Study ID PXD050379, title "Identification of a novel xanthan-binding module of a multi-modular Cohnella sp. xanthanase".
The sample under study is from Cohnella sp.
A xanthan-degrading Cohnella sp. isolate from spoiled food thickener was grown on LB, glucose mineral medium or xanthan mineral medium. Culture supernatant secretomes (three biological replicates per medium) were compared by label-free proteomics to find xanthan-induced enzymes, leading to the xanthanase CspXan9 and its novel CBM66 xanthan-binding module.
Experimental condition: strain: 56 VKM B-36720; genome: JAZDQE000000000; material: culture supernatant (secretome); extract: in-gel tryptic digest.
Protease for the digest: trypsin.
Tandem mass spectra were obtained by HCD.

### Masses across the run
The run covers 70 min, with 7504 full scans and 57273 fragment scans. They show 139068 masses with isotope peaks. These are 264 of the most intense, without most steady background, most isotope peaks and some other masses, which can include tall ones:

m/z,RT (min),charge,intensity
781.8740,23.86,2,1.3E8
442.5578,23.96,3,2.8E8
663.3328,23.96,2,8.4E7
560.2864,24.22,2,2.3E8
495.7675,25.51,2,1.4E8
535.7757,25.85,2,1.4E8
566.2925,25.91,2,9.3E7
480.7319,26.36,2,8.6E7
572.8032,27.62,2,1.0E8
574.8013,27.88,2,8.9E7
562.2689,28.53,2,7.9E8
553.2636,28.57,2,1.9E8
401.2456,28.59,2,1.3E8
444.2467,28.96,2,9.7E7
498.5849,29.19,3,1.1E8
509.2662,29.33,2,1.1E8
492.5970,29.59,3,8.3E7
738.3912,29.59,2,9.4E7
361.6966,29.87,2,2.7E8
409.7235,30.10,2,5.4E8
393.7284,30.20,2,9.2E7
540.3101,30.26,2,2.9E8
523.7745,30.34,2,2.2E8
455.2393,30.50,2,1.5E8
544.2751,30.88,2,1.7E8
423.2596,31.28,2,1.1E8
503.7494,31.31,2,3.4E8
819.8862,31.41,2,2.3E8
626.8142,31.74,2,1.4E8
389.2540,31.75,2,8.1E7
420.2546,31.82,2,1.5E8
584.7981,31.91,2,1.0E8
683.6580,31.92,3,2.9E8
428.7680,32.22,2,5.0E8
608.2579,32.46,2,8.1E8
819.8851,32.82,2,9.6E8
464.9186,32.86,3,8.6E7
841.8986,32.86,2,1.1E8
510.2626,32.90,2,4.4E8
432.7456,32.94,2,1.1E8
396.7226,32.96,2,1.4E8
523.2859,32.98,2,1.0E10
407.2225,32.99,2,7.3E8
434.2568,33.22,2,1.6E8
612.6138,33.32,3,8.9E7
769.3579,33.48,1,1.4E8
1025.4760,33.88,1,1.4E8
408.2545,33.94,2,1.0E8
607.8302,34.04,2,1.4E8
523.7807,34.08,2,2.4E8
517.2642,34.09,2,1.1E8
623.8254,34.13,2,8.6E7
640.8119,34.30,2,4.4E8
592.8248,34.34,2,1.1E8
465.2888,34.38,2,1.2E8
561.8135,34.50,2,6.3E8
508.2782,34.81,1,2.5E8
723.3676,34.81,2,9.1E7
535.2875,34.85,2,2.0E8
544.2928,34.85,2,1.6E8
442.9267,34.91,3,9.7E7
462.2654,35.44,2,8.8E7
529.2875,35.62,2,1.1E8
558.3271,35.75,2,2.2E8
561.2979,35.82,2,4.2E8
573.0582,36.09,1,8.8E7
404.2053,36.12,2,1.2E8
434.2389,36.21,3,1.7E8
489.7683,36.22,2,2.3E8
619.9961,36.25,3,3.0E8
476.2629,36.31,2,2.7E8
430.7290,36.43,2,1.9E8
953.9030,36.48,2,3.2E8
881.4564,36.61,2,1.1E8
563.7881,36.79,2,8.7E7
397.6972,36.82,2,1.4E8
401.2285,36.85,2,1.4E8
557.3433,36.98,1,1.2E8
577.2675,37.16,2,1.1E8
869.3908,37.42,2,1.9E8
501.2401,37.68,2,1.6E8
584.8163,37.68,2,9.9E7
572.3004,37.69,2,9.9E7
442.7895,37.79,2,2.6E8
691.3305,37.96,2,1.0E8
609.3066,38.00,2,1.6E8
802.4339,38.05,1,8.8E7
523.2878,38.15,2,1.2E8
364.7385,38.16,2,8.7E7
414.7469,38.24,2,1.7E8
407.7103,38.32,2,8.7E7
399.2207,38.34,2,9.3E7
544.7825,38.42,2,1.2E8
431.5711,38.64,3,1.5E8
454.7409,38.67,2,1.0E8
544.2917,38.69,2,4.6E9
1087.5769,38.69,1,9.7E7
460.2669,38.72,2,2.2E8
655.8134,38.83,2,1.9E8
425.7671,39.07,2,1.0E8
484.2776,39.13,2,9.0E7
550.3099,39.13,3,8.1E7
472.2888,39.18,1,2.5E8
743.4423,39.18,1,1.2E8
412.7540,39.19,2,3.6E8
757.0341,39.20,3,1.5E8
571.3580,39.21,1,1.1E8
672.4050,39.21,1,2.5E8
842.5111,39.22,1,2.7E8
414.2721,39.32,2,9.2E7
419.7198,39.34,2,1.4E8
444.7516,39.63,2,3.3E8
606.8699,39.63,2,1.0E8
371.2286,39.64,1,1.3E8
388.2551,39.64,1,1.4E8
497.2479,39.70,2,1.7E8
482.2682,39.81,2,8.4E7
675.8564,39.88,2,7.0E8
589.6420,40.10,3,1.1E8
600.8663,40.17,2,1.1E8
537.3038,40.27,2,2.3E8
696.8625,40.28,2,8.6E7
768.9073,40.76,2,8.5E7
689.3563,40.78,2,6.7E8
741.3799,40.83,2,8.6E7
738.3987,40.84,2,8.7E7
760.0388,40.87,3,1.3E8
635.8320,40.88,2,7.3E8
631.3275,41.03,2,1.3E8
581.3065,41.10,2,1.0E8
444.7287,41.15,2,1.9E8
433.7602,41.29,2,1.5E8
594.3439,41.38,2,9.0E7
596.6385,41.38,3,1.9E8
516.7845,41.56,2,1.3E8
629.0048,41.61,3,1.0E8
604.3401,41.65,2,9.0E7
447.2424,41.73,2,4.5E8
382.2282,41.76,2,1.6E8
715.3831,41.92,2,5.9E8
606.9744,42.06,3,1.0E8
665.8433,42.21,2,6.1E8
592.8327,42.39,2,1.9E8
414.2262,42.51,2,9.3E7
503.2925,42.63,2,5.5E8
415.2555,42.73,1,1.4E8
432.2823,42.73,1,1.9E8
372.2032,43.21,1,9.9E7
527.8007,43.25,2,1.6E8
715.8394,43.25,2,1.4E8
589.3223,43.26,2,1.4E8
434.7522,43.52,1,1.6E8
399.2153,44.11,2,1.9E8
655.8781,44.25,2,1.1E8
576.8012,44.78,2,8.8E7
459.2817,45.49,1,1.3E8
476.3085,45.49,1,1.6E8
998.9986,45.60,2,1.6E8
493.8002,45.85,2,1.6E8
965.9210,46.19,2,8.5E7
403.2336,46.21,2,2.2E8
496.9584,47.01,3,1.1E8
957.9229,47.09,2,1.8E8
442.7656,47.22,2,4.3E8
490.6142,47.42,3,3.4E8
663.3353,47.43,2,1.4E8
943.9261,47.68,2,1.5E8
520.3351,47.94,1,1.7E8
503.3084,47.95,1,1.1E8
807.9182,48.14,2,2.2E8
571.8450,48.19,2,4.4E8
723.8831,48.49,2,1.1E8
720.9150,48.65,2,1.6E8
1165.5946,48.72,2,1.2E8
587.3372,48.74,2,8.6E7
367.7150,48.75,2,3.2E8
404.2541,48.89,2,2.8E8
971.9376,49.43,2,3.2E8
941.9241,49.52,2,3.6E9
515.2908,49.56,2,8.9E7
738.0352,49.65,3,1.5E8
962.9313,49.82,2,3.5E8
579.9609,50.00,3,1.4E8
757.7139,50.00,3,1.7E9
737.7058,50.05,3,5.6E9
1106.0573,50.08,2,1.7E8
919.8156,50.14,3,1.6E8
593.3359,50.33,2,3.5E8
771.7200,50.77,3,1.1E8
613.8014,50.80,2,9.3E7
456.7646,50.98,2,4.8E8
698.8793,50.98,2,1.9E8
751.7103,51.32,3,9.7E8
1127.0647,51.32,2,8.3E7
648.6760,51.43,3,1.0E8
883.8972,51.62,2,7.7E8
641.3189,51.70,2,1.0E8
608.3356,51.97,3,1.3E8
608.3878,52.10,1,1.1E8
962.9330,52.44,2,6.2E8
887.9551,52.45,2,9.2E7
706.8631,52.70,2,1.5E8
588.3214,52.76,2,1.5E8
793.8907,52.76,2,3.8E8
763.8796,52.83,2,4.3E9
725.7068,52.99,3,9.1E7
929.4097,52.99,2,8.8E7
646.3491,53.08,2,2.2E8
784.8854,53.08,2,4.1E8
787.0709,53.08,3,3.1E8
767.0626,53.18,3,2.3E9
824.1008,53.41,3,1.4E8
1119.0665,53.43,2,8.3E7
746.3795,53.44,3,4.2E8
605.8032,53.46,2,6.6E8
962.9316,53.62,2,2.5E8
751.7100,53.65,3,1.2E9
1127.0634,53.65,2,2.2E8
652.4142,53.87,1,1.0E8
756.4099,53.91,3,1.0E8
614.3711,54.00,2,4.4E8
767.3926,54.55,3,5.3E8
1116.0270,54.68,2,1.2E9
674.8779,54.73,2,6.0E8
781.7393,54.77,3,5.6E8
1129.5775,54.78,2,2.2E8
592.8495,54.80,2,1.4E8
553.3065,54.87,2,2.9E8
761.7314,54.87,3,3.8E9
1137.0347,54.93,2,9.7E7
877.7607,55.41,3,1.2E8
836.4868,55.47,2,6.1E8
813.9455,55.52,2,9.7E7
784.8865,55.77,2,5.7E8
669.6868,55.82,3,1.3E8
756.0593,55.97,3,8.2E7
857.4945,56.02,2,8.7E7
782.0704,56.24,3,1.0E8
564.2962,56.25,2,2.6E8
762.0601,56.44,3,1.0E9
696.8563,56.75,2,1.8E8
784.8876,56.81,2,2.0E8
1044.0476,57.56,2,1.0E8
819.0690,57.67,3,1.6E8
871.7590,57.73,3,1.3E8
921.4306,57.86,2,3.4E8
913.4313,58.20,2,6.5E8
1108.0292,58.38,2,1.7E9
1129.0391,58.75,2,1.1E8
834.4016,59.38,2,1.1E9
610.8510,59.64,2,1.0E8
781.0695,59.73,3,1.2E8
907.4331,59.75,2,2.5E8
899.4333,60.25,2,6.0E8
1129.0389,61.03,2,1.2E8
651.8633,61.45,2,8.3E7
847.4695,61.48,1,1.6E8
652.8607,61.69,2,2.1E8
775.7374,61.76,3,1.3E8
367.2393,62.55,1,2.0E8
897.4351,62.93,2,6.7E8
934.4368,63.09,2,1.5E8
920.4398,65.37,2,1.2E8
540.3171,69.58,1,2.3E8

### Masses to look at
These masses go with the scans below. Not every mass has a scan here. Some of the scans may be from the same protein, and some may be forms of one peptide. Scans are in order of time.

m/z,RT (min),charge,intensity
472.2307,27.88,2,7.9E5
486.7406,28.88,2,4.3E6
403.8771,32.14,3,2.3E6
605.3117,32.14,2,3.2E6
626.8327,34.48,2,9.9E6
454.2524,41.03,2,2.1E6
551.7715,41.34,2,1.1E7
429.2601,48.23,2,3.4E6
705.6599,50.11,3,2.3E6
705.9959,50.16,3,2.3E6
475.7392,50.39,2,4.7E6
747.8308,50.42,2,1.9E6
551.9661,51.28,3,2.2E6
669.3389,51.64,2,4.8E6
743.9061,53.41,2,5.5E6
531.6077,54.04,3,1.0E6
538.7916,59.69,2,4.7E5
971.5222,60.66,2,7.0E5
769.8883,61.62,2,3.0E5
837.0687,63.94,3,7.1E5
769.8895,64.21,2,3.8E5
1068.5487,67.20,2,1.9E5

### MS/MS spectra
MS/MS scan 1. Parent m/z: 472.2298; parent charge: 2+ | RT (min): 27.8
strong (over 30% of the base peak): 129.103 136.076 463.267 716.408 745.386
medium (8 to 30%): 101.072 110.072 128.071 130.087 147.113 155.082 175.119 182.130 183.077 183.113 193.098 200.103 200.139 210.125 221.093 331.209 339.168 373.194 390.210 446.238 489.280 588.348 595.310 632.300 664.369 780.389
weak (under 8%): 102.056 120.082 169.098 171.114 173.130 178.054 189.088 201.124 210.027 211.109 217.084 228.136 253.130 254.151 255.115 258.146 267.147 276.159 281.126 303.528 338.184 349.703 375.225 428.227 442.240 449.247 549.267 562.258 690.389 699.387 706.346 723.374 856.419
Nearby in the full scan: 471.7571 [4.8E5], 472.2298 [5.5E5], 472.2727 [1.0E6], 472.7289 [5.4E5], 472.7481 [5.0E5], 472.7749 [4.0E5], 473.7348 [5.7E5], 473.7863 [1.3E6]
Proposed sequence: YGQGYVEK
Match confidence: 99%
Protein: Cell division protein FtsX (ftsX, A0ABT6TWR0, Cohnella hashimotonis)
Peaks accounted for:
imm Q 101.07
imm E 102.06
y1-H2O 129.10
y1-NH3 130.09
imm Y 136.08
y1 147.11
a2 193.10
b2 221.09
y2-H2O 258.15
y2 276.16
y3 375.23
y5 595.31
y6-NH3 706.35
y6 723.37
y7 780.39

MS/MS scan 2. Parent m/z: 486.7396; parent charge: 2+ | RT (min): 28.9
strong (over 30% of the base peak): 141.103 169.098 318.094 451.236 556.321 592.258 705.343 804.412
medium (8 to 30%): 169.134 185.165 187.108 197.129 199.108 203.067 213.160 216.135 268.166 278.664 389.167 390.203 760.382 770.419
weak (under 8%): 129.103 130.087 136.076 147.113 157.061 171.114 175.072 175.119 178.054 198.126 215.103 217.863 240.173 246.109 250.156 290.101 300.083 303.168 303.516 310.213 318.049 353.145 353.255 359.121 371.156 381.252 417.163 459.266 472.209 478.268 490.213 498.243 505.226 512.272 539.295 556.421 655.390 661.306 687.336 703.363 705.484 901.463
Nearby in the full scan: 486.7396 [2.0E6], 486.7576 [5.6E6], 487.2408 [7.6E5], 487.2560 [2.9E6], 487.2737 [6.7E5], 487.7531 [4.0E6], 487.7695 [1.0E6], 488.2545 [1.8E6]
Proposed sequence: SDDVPANVR
Match confidence: 90%
Protein: Sulfate adenylyltransferase (sat, A0ABT6T9I5, Cohnella hashimotonis)
Peaks accounted for:
a2 175.07
y1 175.12
b2 203.07
internal VPA 268.17
y5(2+) 278.66
a3 290.10
b3-H2O 300.08
b3 318.09
a4 389.17
b4 417.16
y4 459.27
y5-NH3 539.30
y5 556.32
y6 655.39
y7 770.42

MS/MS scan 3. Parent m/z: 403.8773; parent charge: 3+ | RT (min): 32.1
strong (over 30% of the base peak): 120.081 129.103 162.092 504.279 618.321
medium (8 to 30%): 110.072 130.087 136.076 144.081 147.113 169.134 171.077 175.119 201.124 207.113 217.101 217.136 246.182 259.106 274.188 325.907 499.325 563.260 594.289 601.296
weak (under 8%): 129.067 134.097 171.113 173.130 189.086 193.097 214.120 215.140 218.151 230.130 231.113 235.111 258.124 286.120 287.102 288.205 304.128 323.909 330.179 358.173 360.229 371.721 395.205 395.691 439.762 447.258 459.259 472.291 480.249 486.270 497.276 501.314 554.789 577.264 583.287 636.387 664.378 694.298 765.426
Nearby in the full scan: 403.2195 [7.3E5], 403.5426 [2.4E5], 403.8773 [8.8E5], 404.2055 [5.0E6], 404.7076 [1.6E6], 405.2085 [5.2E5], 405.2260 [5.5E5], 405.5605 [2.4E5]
Proposed sequence: TDDLEHPGVVK
Match confidence: 80%
Runners-up: TDDIEHPGVVK (20%)
Mass alone cannot separate the I and L versions.
Protein: Sulfate adenylyltransferase (sat, A0ABT6T9I5, Cohnella hashimotonis)
Peaks accounted for (best match):
imm H 110.07
y1-H2O 129.10
y1-NH3 130.09
y1 147.11
y3(2+) 173.13
a2 189.09
y2 246.18
y8(2+) 439.76
y9(2+) 497.28
y5 499.33
y10(2+) 554.79
y6 636.39
y7 765.43

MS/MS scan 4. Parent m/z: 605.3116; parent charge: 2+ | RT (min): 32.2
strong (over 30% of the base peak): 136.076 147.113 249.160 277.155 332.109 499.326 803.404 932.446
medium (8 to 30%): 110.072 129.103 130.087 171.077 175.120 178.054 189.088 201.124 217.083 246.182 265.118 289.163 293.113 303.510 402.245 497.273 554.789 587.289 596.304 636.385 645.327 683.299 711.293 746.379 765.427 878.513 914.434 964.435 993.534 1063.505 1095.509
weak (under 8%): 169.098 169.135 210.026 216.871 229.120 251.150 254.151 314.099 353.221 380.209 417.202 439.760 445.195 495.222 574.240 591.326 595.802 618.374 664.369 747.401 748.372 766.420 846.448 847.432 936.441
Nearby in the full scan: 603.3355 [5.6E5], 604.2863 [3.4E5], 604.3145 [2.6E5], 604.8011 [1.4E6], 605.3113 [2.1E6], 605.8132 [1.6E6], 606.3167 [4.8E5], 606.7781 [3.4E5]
Proposed sequence: TDDLEHPGVVK
Match confidence: 80%
Runners-up: TDDIEHPGVVK (20%)
Mass alone cannot separate the I and L versions.
Protein: Sulfate adenylyltransferase (sat, A0ABT6T9I5, Cohnella hashimotonis)
Peaks accounted for (best match):
imm H 110.07
y1-H2O 129.10
y1-NH3 130.09
y1 147.11
a2 189.09
internal DL-CO 201.12
b2 217.08
internal DL 229.12
y2 246.18
internal PGV 254.15
b3-H2O 314.10
b3 332.11
internal PGVV 353.22
a4 417.20
y8(2+) 439.76
b4 445.20
internal DLEH 495.22
y9(2+) 497.27
y5 499.33
y10(2+) 554.79
b5 574.24
precursor-H2O(2+) 596.30
y6 636.39
a6 683.30
b6 711.29
y7 765.43
y8 878.51
a9 936.44
b9 964.44
y9 993.53
b10 1063.51

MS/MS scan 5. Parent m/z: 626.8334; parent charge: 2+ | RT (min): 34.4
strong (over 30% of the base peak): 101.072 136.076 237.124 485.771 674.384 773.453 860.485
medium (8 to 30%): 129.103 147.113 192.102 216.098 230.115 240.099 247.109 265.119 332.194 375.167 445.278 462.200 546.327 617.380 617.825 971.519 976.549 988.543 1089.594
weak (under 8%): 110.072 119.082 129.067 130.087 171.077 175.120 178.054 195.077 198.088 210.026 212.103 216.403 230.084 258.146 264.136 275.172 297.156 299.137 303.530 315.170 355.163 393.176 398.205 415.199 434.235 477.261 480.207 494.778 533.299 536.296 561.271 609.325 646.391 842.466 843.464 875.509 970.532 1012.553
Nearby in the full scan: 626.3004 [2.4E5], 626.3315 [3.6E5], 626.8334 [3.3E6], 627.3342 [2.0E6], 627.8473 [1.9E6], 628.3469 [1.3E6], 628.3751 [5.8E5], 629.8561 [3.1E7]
Proposed sequence: YTQSVGATLGQK
Match confidence: 99%
Protein: Protein translocase subunit SecD (secD, A0A3D9KMJ2, Cohnella phaseoli)
Peaks accounted for:
imm Q 101.07
internal GA 129.07
y1-H2O 129.10
y1-NH3 130.09
imm Y 136.08
y1 147.11
internal QS-H2O 198.09
internal TQ-H2O 212.10
internal QS 216.10
internal TQ 230.12
a2 237.12
b2-H2O 247.11
y2-NH3 258.15
b2 265.12
y2 275.17
y3-NH3 315.17
y3 332.19
b3-H2O 375.17
b3 393.18
y4 445.28
b4-H2O 462.20
b4 480.21
y10-H2O(2+) 485.77
y10(2+) 494.78
y11-H2O(2+) 536.30
y5 546.33
b5-H2O 561.27
precursor-H2O(2+) 617.83
y7 674.38
y8 773.45
y9-NH3 843.46
y9 860.49
y10-H2O 970.53
y10-NH3 971.52
y10 988.54
y11 1089.59

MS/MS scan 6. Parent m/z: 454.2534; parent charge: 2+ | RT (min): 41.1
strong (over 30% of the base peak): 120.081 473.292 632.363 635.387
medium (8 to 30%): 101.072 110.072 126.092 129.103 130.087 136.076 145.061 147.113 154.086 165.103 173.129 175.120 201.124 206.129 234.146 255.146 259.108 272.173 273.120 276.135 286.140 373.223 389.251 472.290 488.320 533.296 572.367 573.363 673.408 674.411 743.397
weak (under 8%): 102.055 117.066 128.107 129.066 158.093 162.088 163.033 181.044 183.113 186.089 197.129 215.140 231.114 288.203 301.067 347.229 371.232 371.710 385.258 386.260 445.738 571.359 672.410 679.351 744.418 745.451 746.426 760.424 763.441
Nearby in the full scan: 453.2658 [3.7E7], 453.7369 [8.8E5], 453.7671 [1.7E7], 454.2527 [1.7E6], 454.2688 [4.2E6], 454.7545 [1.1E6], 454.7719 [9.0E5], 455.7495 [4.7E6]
Proposed sequence: FQVADISK
Match confidence: 90%
Protein: tRNA A37 threonylcarbamoyladenosine dehydratase (DFP98_102164, A0A3D9KP09, Cohnella phaseoli)
Peaks accounted for:
imm Q 101.07
imm F 120.08
y1-H2O 129.10
y1-NH3 130.09
y1 147.11
y2 234.15
b2-NH3 259.11
b2 276.14
internal VAD 286.14
y3 347.23
y7-H2O(2+) 371.71
precursor-NH3(2+) 445.74
y5 533.30
y6 632.36
y7-NH3 743.40
y7 760.42

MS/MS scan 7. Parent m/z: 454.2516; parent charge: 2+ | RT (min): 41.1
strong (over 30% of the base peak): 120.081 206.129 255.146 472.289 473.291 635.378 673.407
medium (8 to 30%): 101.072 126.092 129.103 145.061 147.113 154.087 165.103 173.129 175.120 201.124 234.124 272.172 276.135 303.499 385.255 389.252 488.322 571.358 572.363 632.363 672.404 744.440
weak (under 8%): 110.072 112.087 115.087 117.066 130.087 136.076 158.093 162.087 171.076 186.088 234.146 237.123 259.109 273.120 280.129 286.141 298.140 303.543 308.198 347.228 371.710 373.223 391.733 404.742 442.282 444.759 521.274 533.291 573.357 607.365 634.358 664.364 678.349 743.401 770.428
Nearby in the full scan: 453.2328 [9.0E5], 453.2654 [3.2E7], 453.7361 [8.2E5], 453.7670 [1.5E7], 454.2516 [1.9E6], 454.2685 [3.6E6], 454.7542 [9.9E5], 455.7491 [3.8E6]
Same precursor as scan 6 and at about the same time. The peaks in common include scan 6's b2, y1, y2, y3, y5 and y6.
Proposed sequence: FQVADISK
Match confidence: 90%
Protein: tRNA A37 threonylcarbamoyladenosine dehydratase (DFP98_102164, A0A3D9KP09, Cohnella phaseoli)
Peaks accounted for:
imm Q 101.07
imm F 120.08
y1-H2O 129.10
y1-NH3 130.09
y1 147.11
y2 234.15
b2-NH3 259.11
b2 276.14
y3 347.23
y7-H2O(2+) 371.71
y5 533.29
y6 632.36
y7-NH3 743.40

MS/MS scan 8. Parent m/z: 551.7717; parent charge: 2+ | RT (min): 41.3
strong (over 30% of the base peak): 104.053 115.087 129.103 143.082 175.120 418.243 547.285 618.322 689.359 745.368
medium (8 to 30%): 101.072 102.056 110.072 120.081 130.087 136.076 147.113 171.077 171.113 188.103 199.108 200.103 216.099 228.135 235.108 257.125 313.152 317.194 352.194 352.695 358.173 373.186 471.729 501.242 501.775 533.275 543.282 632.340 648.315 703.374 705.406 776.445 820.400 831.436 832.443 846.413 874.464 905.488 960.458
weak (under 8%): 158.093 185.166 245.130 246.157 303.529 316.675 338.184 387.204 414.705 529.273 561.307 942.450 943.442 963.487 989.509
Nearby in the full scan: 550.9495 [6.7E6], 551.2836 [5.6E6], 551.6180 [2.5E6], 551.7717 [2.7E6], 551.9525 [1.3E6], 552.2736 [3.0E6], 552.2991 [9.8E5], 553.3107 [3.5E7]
Proposed sequence: AANTPFYYR
Match confidence: 99%
Protein: Probable DNA-directed RNA polymerase subunit delta (rpoE, A0ABT6TPU6, Cohnella hashimotonis)
Peaks accounted for:
a2 115.09
imm F 120.08
imm Y 136.08
b2 143.08
y1-NH3 158.09
y1 175.12
b3 257.13
internal NTP 313.15
y2 338.18
b4 358.17
y5(2+) 373.19
y6-H2O(2+) 414.71
y7-H2O(2+) 471.73
y3 501.24
y4 648.32
y5 745.37
y6 846.41
y7-H2O 942.45
y7-NH3 943.44
y7 960.46

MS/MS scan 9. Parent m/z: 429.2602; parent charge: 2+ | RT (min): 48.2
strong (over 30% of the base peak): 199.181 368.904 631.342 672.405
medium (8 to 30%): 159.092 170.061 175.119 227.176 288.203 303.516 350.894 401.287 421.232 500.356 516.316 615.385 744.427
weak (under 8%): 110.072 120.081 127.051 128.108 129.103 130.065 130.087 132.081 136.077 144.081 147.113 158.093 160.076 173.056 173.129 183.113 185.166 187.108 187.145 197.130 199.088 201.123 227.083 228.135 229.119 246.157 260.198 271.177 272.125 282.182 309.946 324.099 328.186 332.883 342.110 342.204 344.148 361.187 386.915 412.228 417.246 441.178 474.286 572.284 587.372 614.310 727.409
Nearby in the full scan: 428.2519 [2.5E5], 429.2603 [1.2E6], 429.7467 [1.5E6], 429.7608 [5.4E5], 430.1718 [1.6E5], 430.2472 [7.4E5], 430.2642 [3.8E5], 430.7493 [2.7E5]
Proposed sequence: LIDDLLR
Match confidence: 50%
Runners-up: LLDDLLR (50%)
Mass alone cannot separate the I and L versions.
Protein: Microcystin degradation protein MlrC (DFP98_109177, A0A3D9JVU8, Cohnella phaseoli)
Peaks accounted for (best match):
y1-NH3 158.09
y1 175.12
a2 199.18
internal ID-CO 201.12
b2 227.18
internal ID 229.12
y2-NH3 271.18
y2 288.20
b3 342.20
internal IDD 344.15
y3 401.29
y4 516.32
y5-NH3 614.31
y5 631.34
y6 744.43

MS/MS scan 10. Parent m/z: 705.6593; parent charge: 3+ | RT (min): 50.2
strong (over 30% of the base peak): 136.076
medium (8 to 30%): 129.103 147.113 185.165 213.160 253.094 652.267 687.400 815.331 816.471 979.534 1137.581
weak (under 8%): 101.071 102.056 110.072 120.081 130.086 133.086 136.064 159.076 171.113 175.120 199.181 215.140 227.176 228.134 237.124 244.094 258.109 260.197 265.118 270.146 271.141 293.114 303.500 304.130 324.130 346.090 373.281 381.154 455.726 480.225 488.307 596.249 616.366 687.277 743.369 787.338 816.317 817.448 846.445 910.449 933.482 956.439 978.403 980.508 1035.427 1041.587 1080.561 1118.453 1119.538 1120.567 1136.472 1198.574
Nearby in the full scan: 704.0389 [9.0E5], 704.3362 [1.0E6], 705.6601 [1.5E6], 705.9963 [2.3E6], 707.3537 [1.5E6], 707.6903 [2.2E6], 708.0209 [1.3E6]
Proposed sequence: DHAGVGDYYGTYEAQDLLK
Match confidence: 90%
Protein: Sulfate adenylyltransferase (sat, A0ABT6T9I5, Cohnella hashimotonis)
Peaks accounted for:
imm Q 101.07
imm E 102.06
imm H 110.07
y1-H2O 129.10
y1-NH3 130.09
imm Y 136.08
y1 147.11
internal GT 159.08
internal LL-CO 199.18
internal LL 227.18
internal AGV 228.13
internal TY-CO 237.12
internal QD 244.09
b2 253.09
y2 260.20
internal TY 265.12
internal YE 293.11
b3 324.13
y3 373.28
b4 381.15
b5 480.23
y4 488.31
y5 616.37
b7 652.27
y6 687.40
a8 787.34
b8 815.33
b9 978.40
b10 1035.43
y9 1080.56
b11-H2O 1118.45
y10-NH3 1120.57
b11 1136.47
y10 1137.58

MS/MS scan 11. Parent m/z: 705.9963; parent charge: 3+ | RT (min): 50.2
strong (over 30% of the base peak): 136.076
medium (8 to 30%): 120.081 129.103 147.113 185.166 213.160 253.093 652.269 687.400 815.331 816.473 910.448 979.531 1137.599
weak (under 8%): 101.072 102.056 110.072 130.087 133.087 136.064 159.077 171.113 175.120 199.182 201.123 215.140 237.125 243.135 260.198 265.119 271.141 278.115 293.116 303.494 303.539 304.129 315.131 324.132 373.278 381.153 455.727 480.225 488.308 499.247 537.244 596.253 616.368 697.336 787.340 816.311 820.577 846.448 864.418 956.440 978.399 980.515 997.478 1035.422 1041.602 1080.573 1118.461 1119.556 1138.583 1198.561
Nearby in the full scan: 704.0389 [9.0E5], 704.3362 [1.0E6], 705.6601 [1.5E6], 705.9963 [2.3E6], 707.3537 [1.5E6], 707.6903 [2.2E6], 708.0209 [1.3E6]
Proposed sequence: DHAGVGDYYGTYEAQDLLK selected as M+1
Match confidence: 99%
Protein: Sulfate adenylyltransferase (sat, A0ABT6T9I5, Cohnella hashimotonis)
Peaks accounted for:
imm Q 101.07
imm E 102.06
imm H 110.07
y1-H2O 129.10
y1-NH3 130.09
imm Y 136.08
y1 147.11
internal GT 159.08
internal TY-CO 237.13
b2 253.09
y2 260.20
internal TY 265.12
internal YE 293.12
internal AQD 315.13
b3 324.13
y3 373.28
b4 381.15
b5 480.23
y4 488.31
b6 537.24
y5 616.37
b7 652.27
y6 687.40
a8 787.34
b8 815.33
b9 978.40
b10 1035.42
y9 1080.57
b11-H2O 1118.46
y10-H2O 1119.56
y10 1137.60

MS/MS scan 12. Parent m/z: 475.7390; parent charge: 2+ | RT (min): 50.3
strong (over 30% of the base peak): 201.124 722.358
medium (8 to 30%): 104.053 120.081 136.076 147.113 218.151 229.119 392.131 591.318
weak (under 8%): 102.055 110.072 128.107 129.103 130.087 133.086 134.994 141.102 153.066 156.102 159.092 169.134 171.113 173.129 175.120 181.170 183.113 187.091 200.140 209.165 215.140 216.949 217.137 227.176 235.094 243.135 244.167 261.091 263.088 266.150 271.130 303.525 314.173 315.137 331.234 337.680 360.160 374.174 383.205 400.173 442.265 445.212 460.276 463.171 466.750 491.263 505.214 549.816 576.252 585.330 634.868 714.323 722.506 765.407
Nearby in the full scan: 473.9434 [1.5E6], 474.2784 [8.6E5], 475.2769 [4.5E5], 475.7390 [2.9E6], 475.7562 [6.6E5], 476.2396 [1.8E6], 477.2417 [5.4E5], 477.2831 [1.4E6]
Proposed sequence: DLMMEIAK
Match confidence: 99%
Protein: Probable DNA-directed RNA polymerase subunit delta (rpoE, A0ABT6TPU6, Cohnella hashimotonis)
Peaks accounted for:
imm E 102.06
imm M 104.05
y1-H2O 129.10
y1-NH3 130.09
y1 147.11
y2-H2O 200.14
a2 201.12
internal EI-CO 215.14
y2 218.15
b2 229.12
internal MM-CO 235.09
internal EI 243.14
internal ME 261.09
internal MM 263.09
internal EIA 314.17
y3 331.23
b3 360.16
internal MEI 374.17
internal MME 392.13
y4-H2O 442.27
internal MEIA 445.21
y4 460.28
internal LMME 505.21
y5 591.32
y6 722.36

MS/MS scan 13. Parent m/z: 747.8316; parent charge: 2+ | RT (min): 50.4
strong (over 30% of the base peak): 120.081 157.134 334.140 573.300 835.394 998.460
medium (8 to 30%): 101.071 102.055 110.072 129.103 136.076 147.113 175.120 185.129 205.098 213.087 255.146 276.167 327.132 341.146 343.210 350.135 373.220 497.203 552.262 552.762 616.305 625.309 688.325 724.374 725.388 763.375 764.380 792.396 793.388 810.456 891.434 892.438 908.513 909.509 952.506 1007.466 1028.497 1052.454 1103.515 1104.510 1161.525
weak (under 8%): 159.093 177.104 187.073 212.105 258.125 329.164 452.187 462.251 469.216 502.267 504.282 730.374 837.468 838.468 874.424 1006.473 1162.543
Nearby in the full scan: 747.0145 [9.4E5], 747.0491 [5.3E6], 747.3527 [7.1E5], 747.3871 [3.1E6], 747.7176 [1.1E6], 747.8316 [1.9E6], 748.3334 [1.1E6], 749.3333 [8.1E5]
Proposed sequence: FGEYYFDPAETR
Match confidence: 99%
Protein: Sulfate adenylyltransferase (sat, A0ABT6T9I5, Cohnella hashimotonis)
Peaks accounted for:
imm E 102.06
imm F 120.08
imm Y 136.08
y1 175.12
a2 177.10
internal GE 187.07
b2 205.10
internal DP 213.09
y2 276.17
internal YY 327.13
b3 334.14
internal GEY 350.14
b4 497.20
y5 573.30
y6 688.33
y7 835.39
y8 998.46
y9 1161.53

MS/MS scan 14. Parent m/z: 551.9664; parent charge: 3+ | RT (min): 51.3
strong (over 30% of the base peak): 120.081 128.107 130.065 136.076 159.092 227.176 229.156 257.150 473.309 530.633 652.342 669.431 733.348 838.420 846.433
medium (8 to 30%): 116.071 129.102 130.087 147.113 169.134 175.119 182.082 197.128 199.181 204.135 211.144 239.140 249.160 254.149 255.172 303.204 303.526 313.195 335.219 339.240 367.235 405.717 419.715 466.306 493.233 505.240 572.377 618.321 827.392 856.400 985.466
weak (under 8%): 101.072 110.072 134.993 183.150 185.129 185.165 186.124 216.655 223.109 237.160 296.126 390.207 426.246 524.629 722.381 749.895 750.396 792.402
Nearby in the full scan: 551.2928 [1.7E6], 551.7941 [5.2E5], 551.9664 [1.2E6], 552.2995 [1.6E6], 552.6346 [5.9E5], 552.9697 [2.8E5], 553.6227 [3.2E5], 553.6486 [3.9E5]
Proposed sequence: unknown

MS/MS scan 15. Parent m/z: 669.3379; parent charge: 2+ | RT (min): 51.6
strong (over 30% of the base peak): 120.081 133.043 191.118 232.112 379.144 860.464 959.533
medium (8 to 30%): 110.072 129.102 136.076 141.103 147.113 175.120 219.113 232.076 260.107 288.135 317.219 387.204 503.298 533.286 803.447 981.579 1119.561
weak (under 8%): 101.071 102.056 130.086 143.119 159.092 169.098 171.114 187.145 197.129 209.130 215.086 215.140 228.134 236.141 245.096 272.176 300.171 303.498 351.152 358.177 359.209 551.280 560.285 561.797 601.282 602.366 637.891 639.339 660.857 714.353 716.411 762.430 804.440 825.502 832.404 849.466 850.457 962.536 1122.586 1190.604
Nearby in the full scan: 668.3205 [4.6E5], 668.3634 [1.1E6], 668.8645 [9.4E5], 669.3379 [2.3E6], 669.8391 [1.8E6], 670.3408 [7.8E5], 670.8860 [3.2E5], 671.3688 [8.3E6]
Proposed sequence: FAC[Carbamidomethyl]VGSNVWGLK
Match confidence: 99%
Protein: Probable DNA-directed RNA polymerase subunit delta (rpoE, A0ABT6TPU6, Cohnella hashimotonis)
Peaks accounted for:
imm F 120.08
y1-H2O 129.10
y1-NH3 130.09
imm C(cam) 133.04
internal GL-CO 143.12
y1 147.11
imm W 159.09
internal GL 171.11
a2 191.12
b2 219.11
internal AC[Carbamidomethyl] 232.08
internal C[Carbamidomethyl]V-CO 232.11
internal C[Carbamidomethyl]V 260.11
y3 317.22
a3 351.15
b3 379.14
y4 503.30
y10-H2O(2+) 551.28
y10(2+) 560.29
y5 602.37
y6 716.41
y7 803.45
y8 860.46
y9 959.53
y10 1119.56
y11 1190.60

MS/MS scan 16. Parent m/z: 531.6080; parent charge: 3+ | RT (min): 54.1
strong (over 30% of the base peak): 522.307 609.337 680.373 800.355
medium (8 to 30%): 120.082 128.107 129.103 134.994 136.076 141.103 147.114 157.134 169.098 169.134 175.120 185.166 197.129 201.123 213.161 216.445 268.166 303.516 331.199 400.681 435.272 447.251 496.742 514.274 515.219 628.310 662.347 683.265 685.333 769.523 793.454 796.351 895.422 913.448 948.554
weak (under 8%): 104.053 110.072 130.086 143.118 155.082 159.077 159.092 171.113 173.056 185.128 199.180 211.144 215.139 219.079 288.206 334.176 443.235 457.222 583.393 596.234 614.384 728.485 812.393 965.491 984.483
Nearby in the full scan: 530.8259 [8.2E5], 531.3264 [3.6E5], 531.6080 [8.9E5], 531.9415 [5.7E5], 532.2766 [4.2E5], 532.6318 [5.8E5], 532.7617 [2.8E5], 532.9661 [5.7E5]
Proposed sequence: NRDEIGDLASSFIR
Match confidence: 99%
Protein: Methyl-accepting chemotaxis protein (KB449_19630, A0ABT6TK28, Cohnella hashimotonis)
Peaks accounted for:
imm F 120.08
internal IG-CO 143.12
internal LA-CO 157.13
internal AS 159.08
internal IG 171.11
internal GD 173.06
y1 175.12
internal LA 185.13
y2 288.21
b7(2+) 400.68
y3 435.27
b8(2+) 457.22
b4 515.22
y4 522.31
y5 609.34
b5 628.31
y6 680.37
b6 685.33
y7 793.45
b7 800.36
b8-H2O 895.42
b8 913.45
y9 965.49
b9 984.48

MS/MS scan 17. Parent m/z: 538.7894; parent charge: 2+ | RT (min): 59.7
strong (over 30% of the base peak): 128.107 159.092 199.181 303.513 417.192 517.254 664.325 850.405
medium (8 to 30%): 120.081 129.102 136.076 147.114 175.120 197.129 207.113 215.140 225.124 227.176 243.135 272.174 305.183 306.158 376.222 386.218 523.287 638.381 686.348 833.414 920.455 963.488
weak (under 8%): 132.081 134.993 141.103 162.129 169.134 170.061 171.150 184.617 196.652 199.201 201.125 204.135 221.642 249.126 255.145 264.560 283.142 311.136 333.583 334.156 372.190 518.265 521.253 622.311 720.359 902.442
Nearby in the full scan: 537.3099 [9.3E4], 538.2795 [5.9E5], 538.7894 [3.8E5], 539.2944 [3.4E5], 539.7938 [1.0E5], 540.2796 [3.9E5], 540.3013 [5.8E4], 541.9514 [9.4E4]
Proposed sequence: LLWFMNPR
Match confidence: 99%
Protein: Germination protein YpeB (ypeB, A0ABT6TF38, Cohnella hashimotonis)
Peaks accounted for:
imm F 120.08
imm W 159.09
y1 175.12
a2 199.18
b2 227.18
y2-NH3 255.15
y2 272.17
internal WF-CO 306.16
internal WF 334.16
y3 386.22
y6-NH3(2+) 417.19
y4 517.25
y5 664.33
y6 850.41
y7 963.49

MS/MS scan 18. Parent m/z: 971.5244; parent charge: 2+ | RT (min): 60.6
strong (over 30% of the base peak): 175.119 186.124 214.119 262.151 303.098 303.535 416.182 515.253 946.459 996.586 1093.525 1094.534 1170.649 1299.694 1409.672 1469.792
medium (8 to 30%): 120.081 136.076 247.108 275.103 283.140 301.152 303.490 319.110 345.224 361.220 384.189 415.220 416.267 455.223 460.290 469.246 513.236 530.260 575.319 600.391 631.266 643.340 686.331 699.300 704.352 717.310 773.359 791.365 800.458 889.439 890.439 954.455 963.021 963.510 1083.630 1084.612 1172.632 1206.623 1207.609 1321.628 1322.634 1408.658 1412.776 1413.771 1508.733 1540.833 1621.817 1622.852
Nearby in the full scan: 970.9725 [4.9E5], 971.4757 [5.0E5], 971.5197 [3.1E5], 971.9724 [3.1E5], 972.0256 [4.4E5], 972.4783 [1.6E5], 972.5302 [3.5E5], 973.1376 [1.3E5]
Proposed sequence: NVSTAGLESSPVAEALAGLR
Match confidence: 99%
Protein: Phage tail protein (KB449_32380, A0ABT6TSA5, Cohnella hashimotonis)
Peaks accounted for:
y1 175.12
a2 186.12
b2 214.12
b3-H2O 283.14
b3 301.15
y3 345.22
b4-H2O 384.19
y4 416.27
b5-H2O 455.22
b6-NH3 513.24
b6 530.26
y6 600.39
b7 643.34
y8 800.46
b10 946.46
precursor-NH3(2+) 963.02
y10 996.59
y11 1083.63
y12 1170.65
y13 1299.69
y14 1412.78
y14 iso1 1413.77
y15 1469.79
y16 1540.83

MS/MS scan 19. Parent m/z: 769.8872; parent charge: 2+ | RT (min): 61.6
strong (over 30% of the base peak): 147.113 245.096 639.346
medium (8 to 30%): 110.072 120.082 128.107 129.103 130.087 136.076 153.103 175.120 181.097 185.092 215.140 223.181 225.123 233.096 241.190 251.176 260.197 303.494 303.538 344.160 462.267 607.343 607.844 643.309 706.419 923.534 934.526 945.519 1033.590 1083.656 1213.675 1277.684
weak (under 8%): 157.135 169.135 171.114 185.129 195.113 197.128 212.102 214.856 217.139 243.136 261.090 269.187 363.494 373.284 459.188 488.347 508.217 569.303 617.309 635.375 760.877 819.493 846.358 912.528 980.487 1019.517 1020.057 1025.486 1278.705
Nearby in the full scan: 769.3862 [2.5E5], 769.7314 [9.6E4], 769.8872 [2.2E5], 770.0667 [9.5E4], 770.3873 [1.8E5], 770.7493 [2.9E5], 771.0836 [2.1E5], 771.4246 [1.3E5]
Proposed sequence: EMPM[Oxidation]VDLAFEVLK selected as M+1
Match confidence: 95%
Protein: Probable DNA-directed RNA polymerase subunit delta (rpoE, A0ABT6TPU6, Cohnella hashimotonis)
Peaks accounted for:
imm F 120.08
y1-H2O 129.10
y1-NH3 130.09
y1 147.11
a2 233.10
y2 260.20
b2 261.09
internal PM[Oxidation]VD 459.19
y11-CH4SO(2+) 607.34
y11-CH4SO(2+) iso1 607.84
y5 635.38
y11(2+) 639.35
internal PM[Oxidation]VDLA 643.31
y6 706.42
precursor-NH3(2+) 760.88
y7 819.49
y8 934.53
y9 1033.59
y11 1277.68

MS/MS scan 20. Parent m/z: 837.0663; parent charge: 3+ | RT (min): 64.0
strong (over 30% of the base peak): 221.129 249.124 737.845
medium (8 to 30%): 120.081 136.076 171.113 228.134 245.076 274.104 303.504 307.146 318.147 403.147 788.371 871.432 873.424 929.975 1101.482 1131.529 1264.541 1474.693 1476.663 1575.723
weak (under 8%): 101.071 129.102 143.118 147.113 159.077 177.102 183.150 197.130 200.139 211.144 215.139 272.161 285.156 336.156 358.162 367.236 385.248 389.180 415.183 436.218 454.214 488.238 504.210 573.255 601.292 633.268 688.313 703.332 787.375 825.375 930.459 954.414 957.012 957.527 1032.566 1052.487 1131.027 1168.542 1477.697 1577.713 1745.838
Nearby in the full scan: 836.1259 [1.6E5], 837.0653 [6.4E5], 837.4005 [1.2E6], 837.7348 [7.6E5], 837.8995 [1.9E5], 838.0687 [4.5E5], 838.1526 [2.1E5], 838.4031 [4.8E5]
Proposed sequence: TFSADELGITPLYFEHSFFC[Carbamidomethyl]K
Match confidence: 99%
Protein: Sulfate adenylyltransferase (sat, A0ABT6T9I5, Cohnella hashimotonis)
Peaks accounted for:
imm F 120.08
y1-H2O 129.10
imm Y 136.08
internal LG-CO 143.12
y1 147.11
internal SA 159.08
internal LG 171.11
internal PL-CO 183.15
internal IT-H2O 197.13
internal PL 211.14
internal IT 215.14
a2 221.13
internal DE 245.08
b2 249.12
internal GIT 272.16
internal SAD 274.10
y2 307.15
b3-H2O 318.15
b3 336.16
internal DEL 358.16
internal LGIT 385.25
b4-H2O 389.18
internal SADE 403.15
internal DELG 415.18
y3 454.21
b5-H2O 504.21
y5 688.31
y11(2+) 737.85
internal PLYFEH 787.38
y12(2+) 788.37
y6 825.38
y14(2+) 873.42
y15(2+) 929.98
y7 954.41
y8 1101.48
y19(2+) 1131.03
y19(2+) iso1 1131.53
y9 1264.54
y11 1474.69
y12 1575.72
y14 1745.84

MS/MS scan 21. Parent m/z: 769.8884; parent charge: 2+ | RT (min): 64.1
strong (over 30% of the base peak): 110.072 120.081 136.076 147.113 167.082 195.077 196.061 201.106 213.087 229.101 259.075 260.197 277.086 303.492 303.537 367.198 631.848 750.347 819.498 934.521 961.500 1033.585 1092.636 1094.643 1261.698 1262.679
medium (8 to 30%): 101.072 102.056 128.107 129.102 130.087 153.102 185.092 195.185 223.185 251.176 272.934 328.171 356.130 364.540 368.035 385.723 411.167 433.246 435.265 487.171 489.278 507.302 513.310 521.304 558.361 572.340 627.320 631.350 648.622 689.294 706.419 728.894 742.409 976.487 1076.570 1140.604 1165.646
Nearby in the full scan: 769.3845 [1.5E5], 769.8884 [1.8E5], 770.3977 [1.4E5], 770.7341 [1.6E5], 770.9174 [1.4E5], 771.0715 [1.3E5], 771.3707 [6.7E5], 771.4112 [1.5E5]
Proposed sequence: EM[Oxidation]PMVDLAFEVLK selected as M+1
Match confidence: 99%
Protein: Probable DNA-directed RNA polymerase subunit delta (rpoE, A0ABT6TPU6, Cohnella hashimotonis)
Peaks accounted for:
a1 102.06
imm F 120.08
y1-H2O 129.10
y1-NH3 130.09
y1 147.11
b2-CH4SO 213.09
b2-H2O 259.08
y2 260.20
b2 277.09
internal PMV 328.17
b3-H2O 356.13
b4-H2O 487.17
internal PMVDLA 627.32
y11(2+) 631.35
y11(2+) iso1 631.85
y6 706.42
y7 819.50
y8 934.52
y9 1033.59
y11 1261.70

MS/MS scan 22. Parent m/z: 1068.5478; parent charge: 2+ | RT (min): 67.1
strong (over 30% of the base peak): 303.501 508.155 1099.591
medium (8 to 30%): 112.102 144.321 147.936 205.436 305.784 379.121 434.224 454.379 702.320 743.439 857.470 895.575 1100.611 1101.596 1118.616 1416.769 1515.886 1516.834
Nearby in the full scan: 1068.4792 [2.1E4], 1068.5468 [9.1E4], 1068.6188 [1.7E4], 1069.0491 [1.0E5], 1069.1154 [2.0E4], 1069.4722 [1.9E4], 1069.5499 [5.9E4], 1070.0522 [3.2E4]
Proposed sequence: C[Carbamidomethyl]AM[Oxidation]EIVDALFLNPLVGETK
Match confidence: 90%
Protein: Sulfate adenylyltransferase (sat, A0ABT6T9I5, Cohnella hashimotonis)
Peaks accounted for:
y4 434.22
b4 508.16
y8 857.47
y13 1416.77

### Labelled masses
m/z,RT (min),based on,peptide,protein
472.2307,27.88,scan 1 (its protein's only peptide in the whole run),YGQGYVEK,ftsX (rests on one peptide)
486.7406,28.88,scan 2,SDDVPANVR,sat
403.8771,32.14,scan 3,TDDLEHPGVVK (I or L uncertain),sat
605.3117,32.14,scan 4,TDDLEHPGVVK (I or L uncertain),sat
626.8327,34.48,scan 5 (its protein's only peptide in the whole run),YTQSVGATLGQK,secD (rests on one peptide)
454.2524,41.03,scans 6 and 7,FQVADISK,tRNA A37 threonylcarbamoyladenosine dehydratase (A0A3D9KP09)
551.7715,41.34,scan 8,AANTPFYYR,rpoE
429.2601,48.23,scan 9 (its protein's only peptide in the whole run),LIDDLLR (I or L uncertain),Microcystin degradation protein MlrC (A0A3D9JVU8) (rests on one peptide)
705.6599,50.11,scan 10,DHAGVGDYYGTYEAQDLLK,sat
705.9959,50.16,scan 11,DHAGVGDYYGTYEAQDLLK selected as M+1,sat
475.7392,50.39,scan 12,DLMMEIAK,rpoE
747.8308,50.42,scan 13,FGEYYFDPAETR,sat
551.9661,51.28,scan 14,unknown,-
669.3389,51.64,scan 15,FAC[Carbamidomethyl]VGSNVWGLK,rpoE
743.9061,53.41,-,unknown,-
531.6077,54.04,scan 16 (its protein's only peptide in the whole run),NRDEIGDLASSFIR,Methyl-accepting chemotaxis protein (A0ABT6TK28) (rests on one peptide)
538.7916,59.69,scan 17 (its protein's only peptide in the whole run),LLWFMNPR,ypeB (rests on one peptide)
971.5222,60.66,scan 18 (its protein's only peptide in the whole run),NVSTAGLESSPVAEALAGLR,Phage tail protein (A0ABT6TSA5) (rests on one peptide)
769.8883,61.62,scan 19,EMPM[Oxidation]VDLAFEVLK selected as M+1,rpoE
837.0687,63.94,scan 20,TFSADELGITPLYFEHSFFC[Carbamidomethyl]K,sat
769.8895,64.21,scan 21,EM[Oxidation]PMVDLAFEVLK selected as M+1,rpoE
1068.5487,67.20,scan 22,C[Carbamidomethyl]AM[Oxidation]EIVDALFLNPLVGETK,sat

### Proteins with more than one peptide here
- Scans 2, 3, 4, 10, 11, 13, 20 and 22: 6 peptides of Sulfate adenylyltransferase (sat, A0ABT6T9I5, Cohnella hashimotonis). These scans cover residues 135-145, 169-180, 210-237 and 291-330 of its 392 residues.
- Scans 8, 12, 15, 19 and 21: 4 peptides of Probable DNA-directed RNA polymerase subunit delta (rpoE, A0ABT6TPU6, Cohnella hashimotonis). These scans cover residues 16-45 and 71-82 of its 196 residues.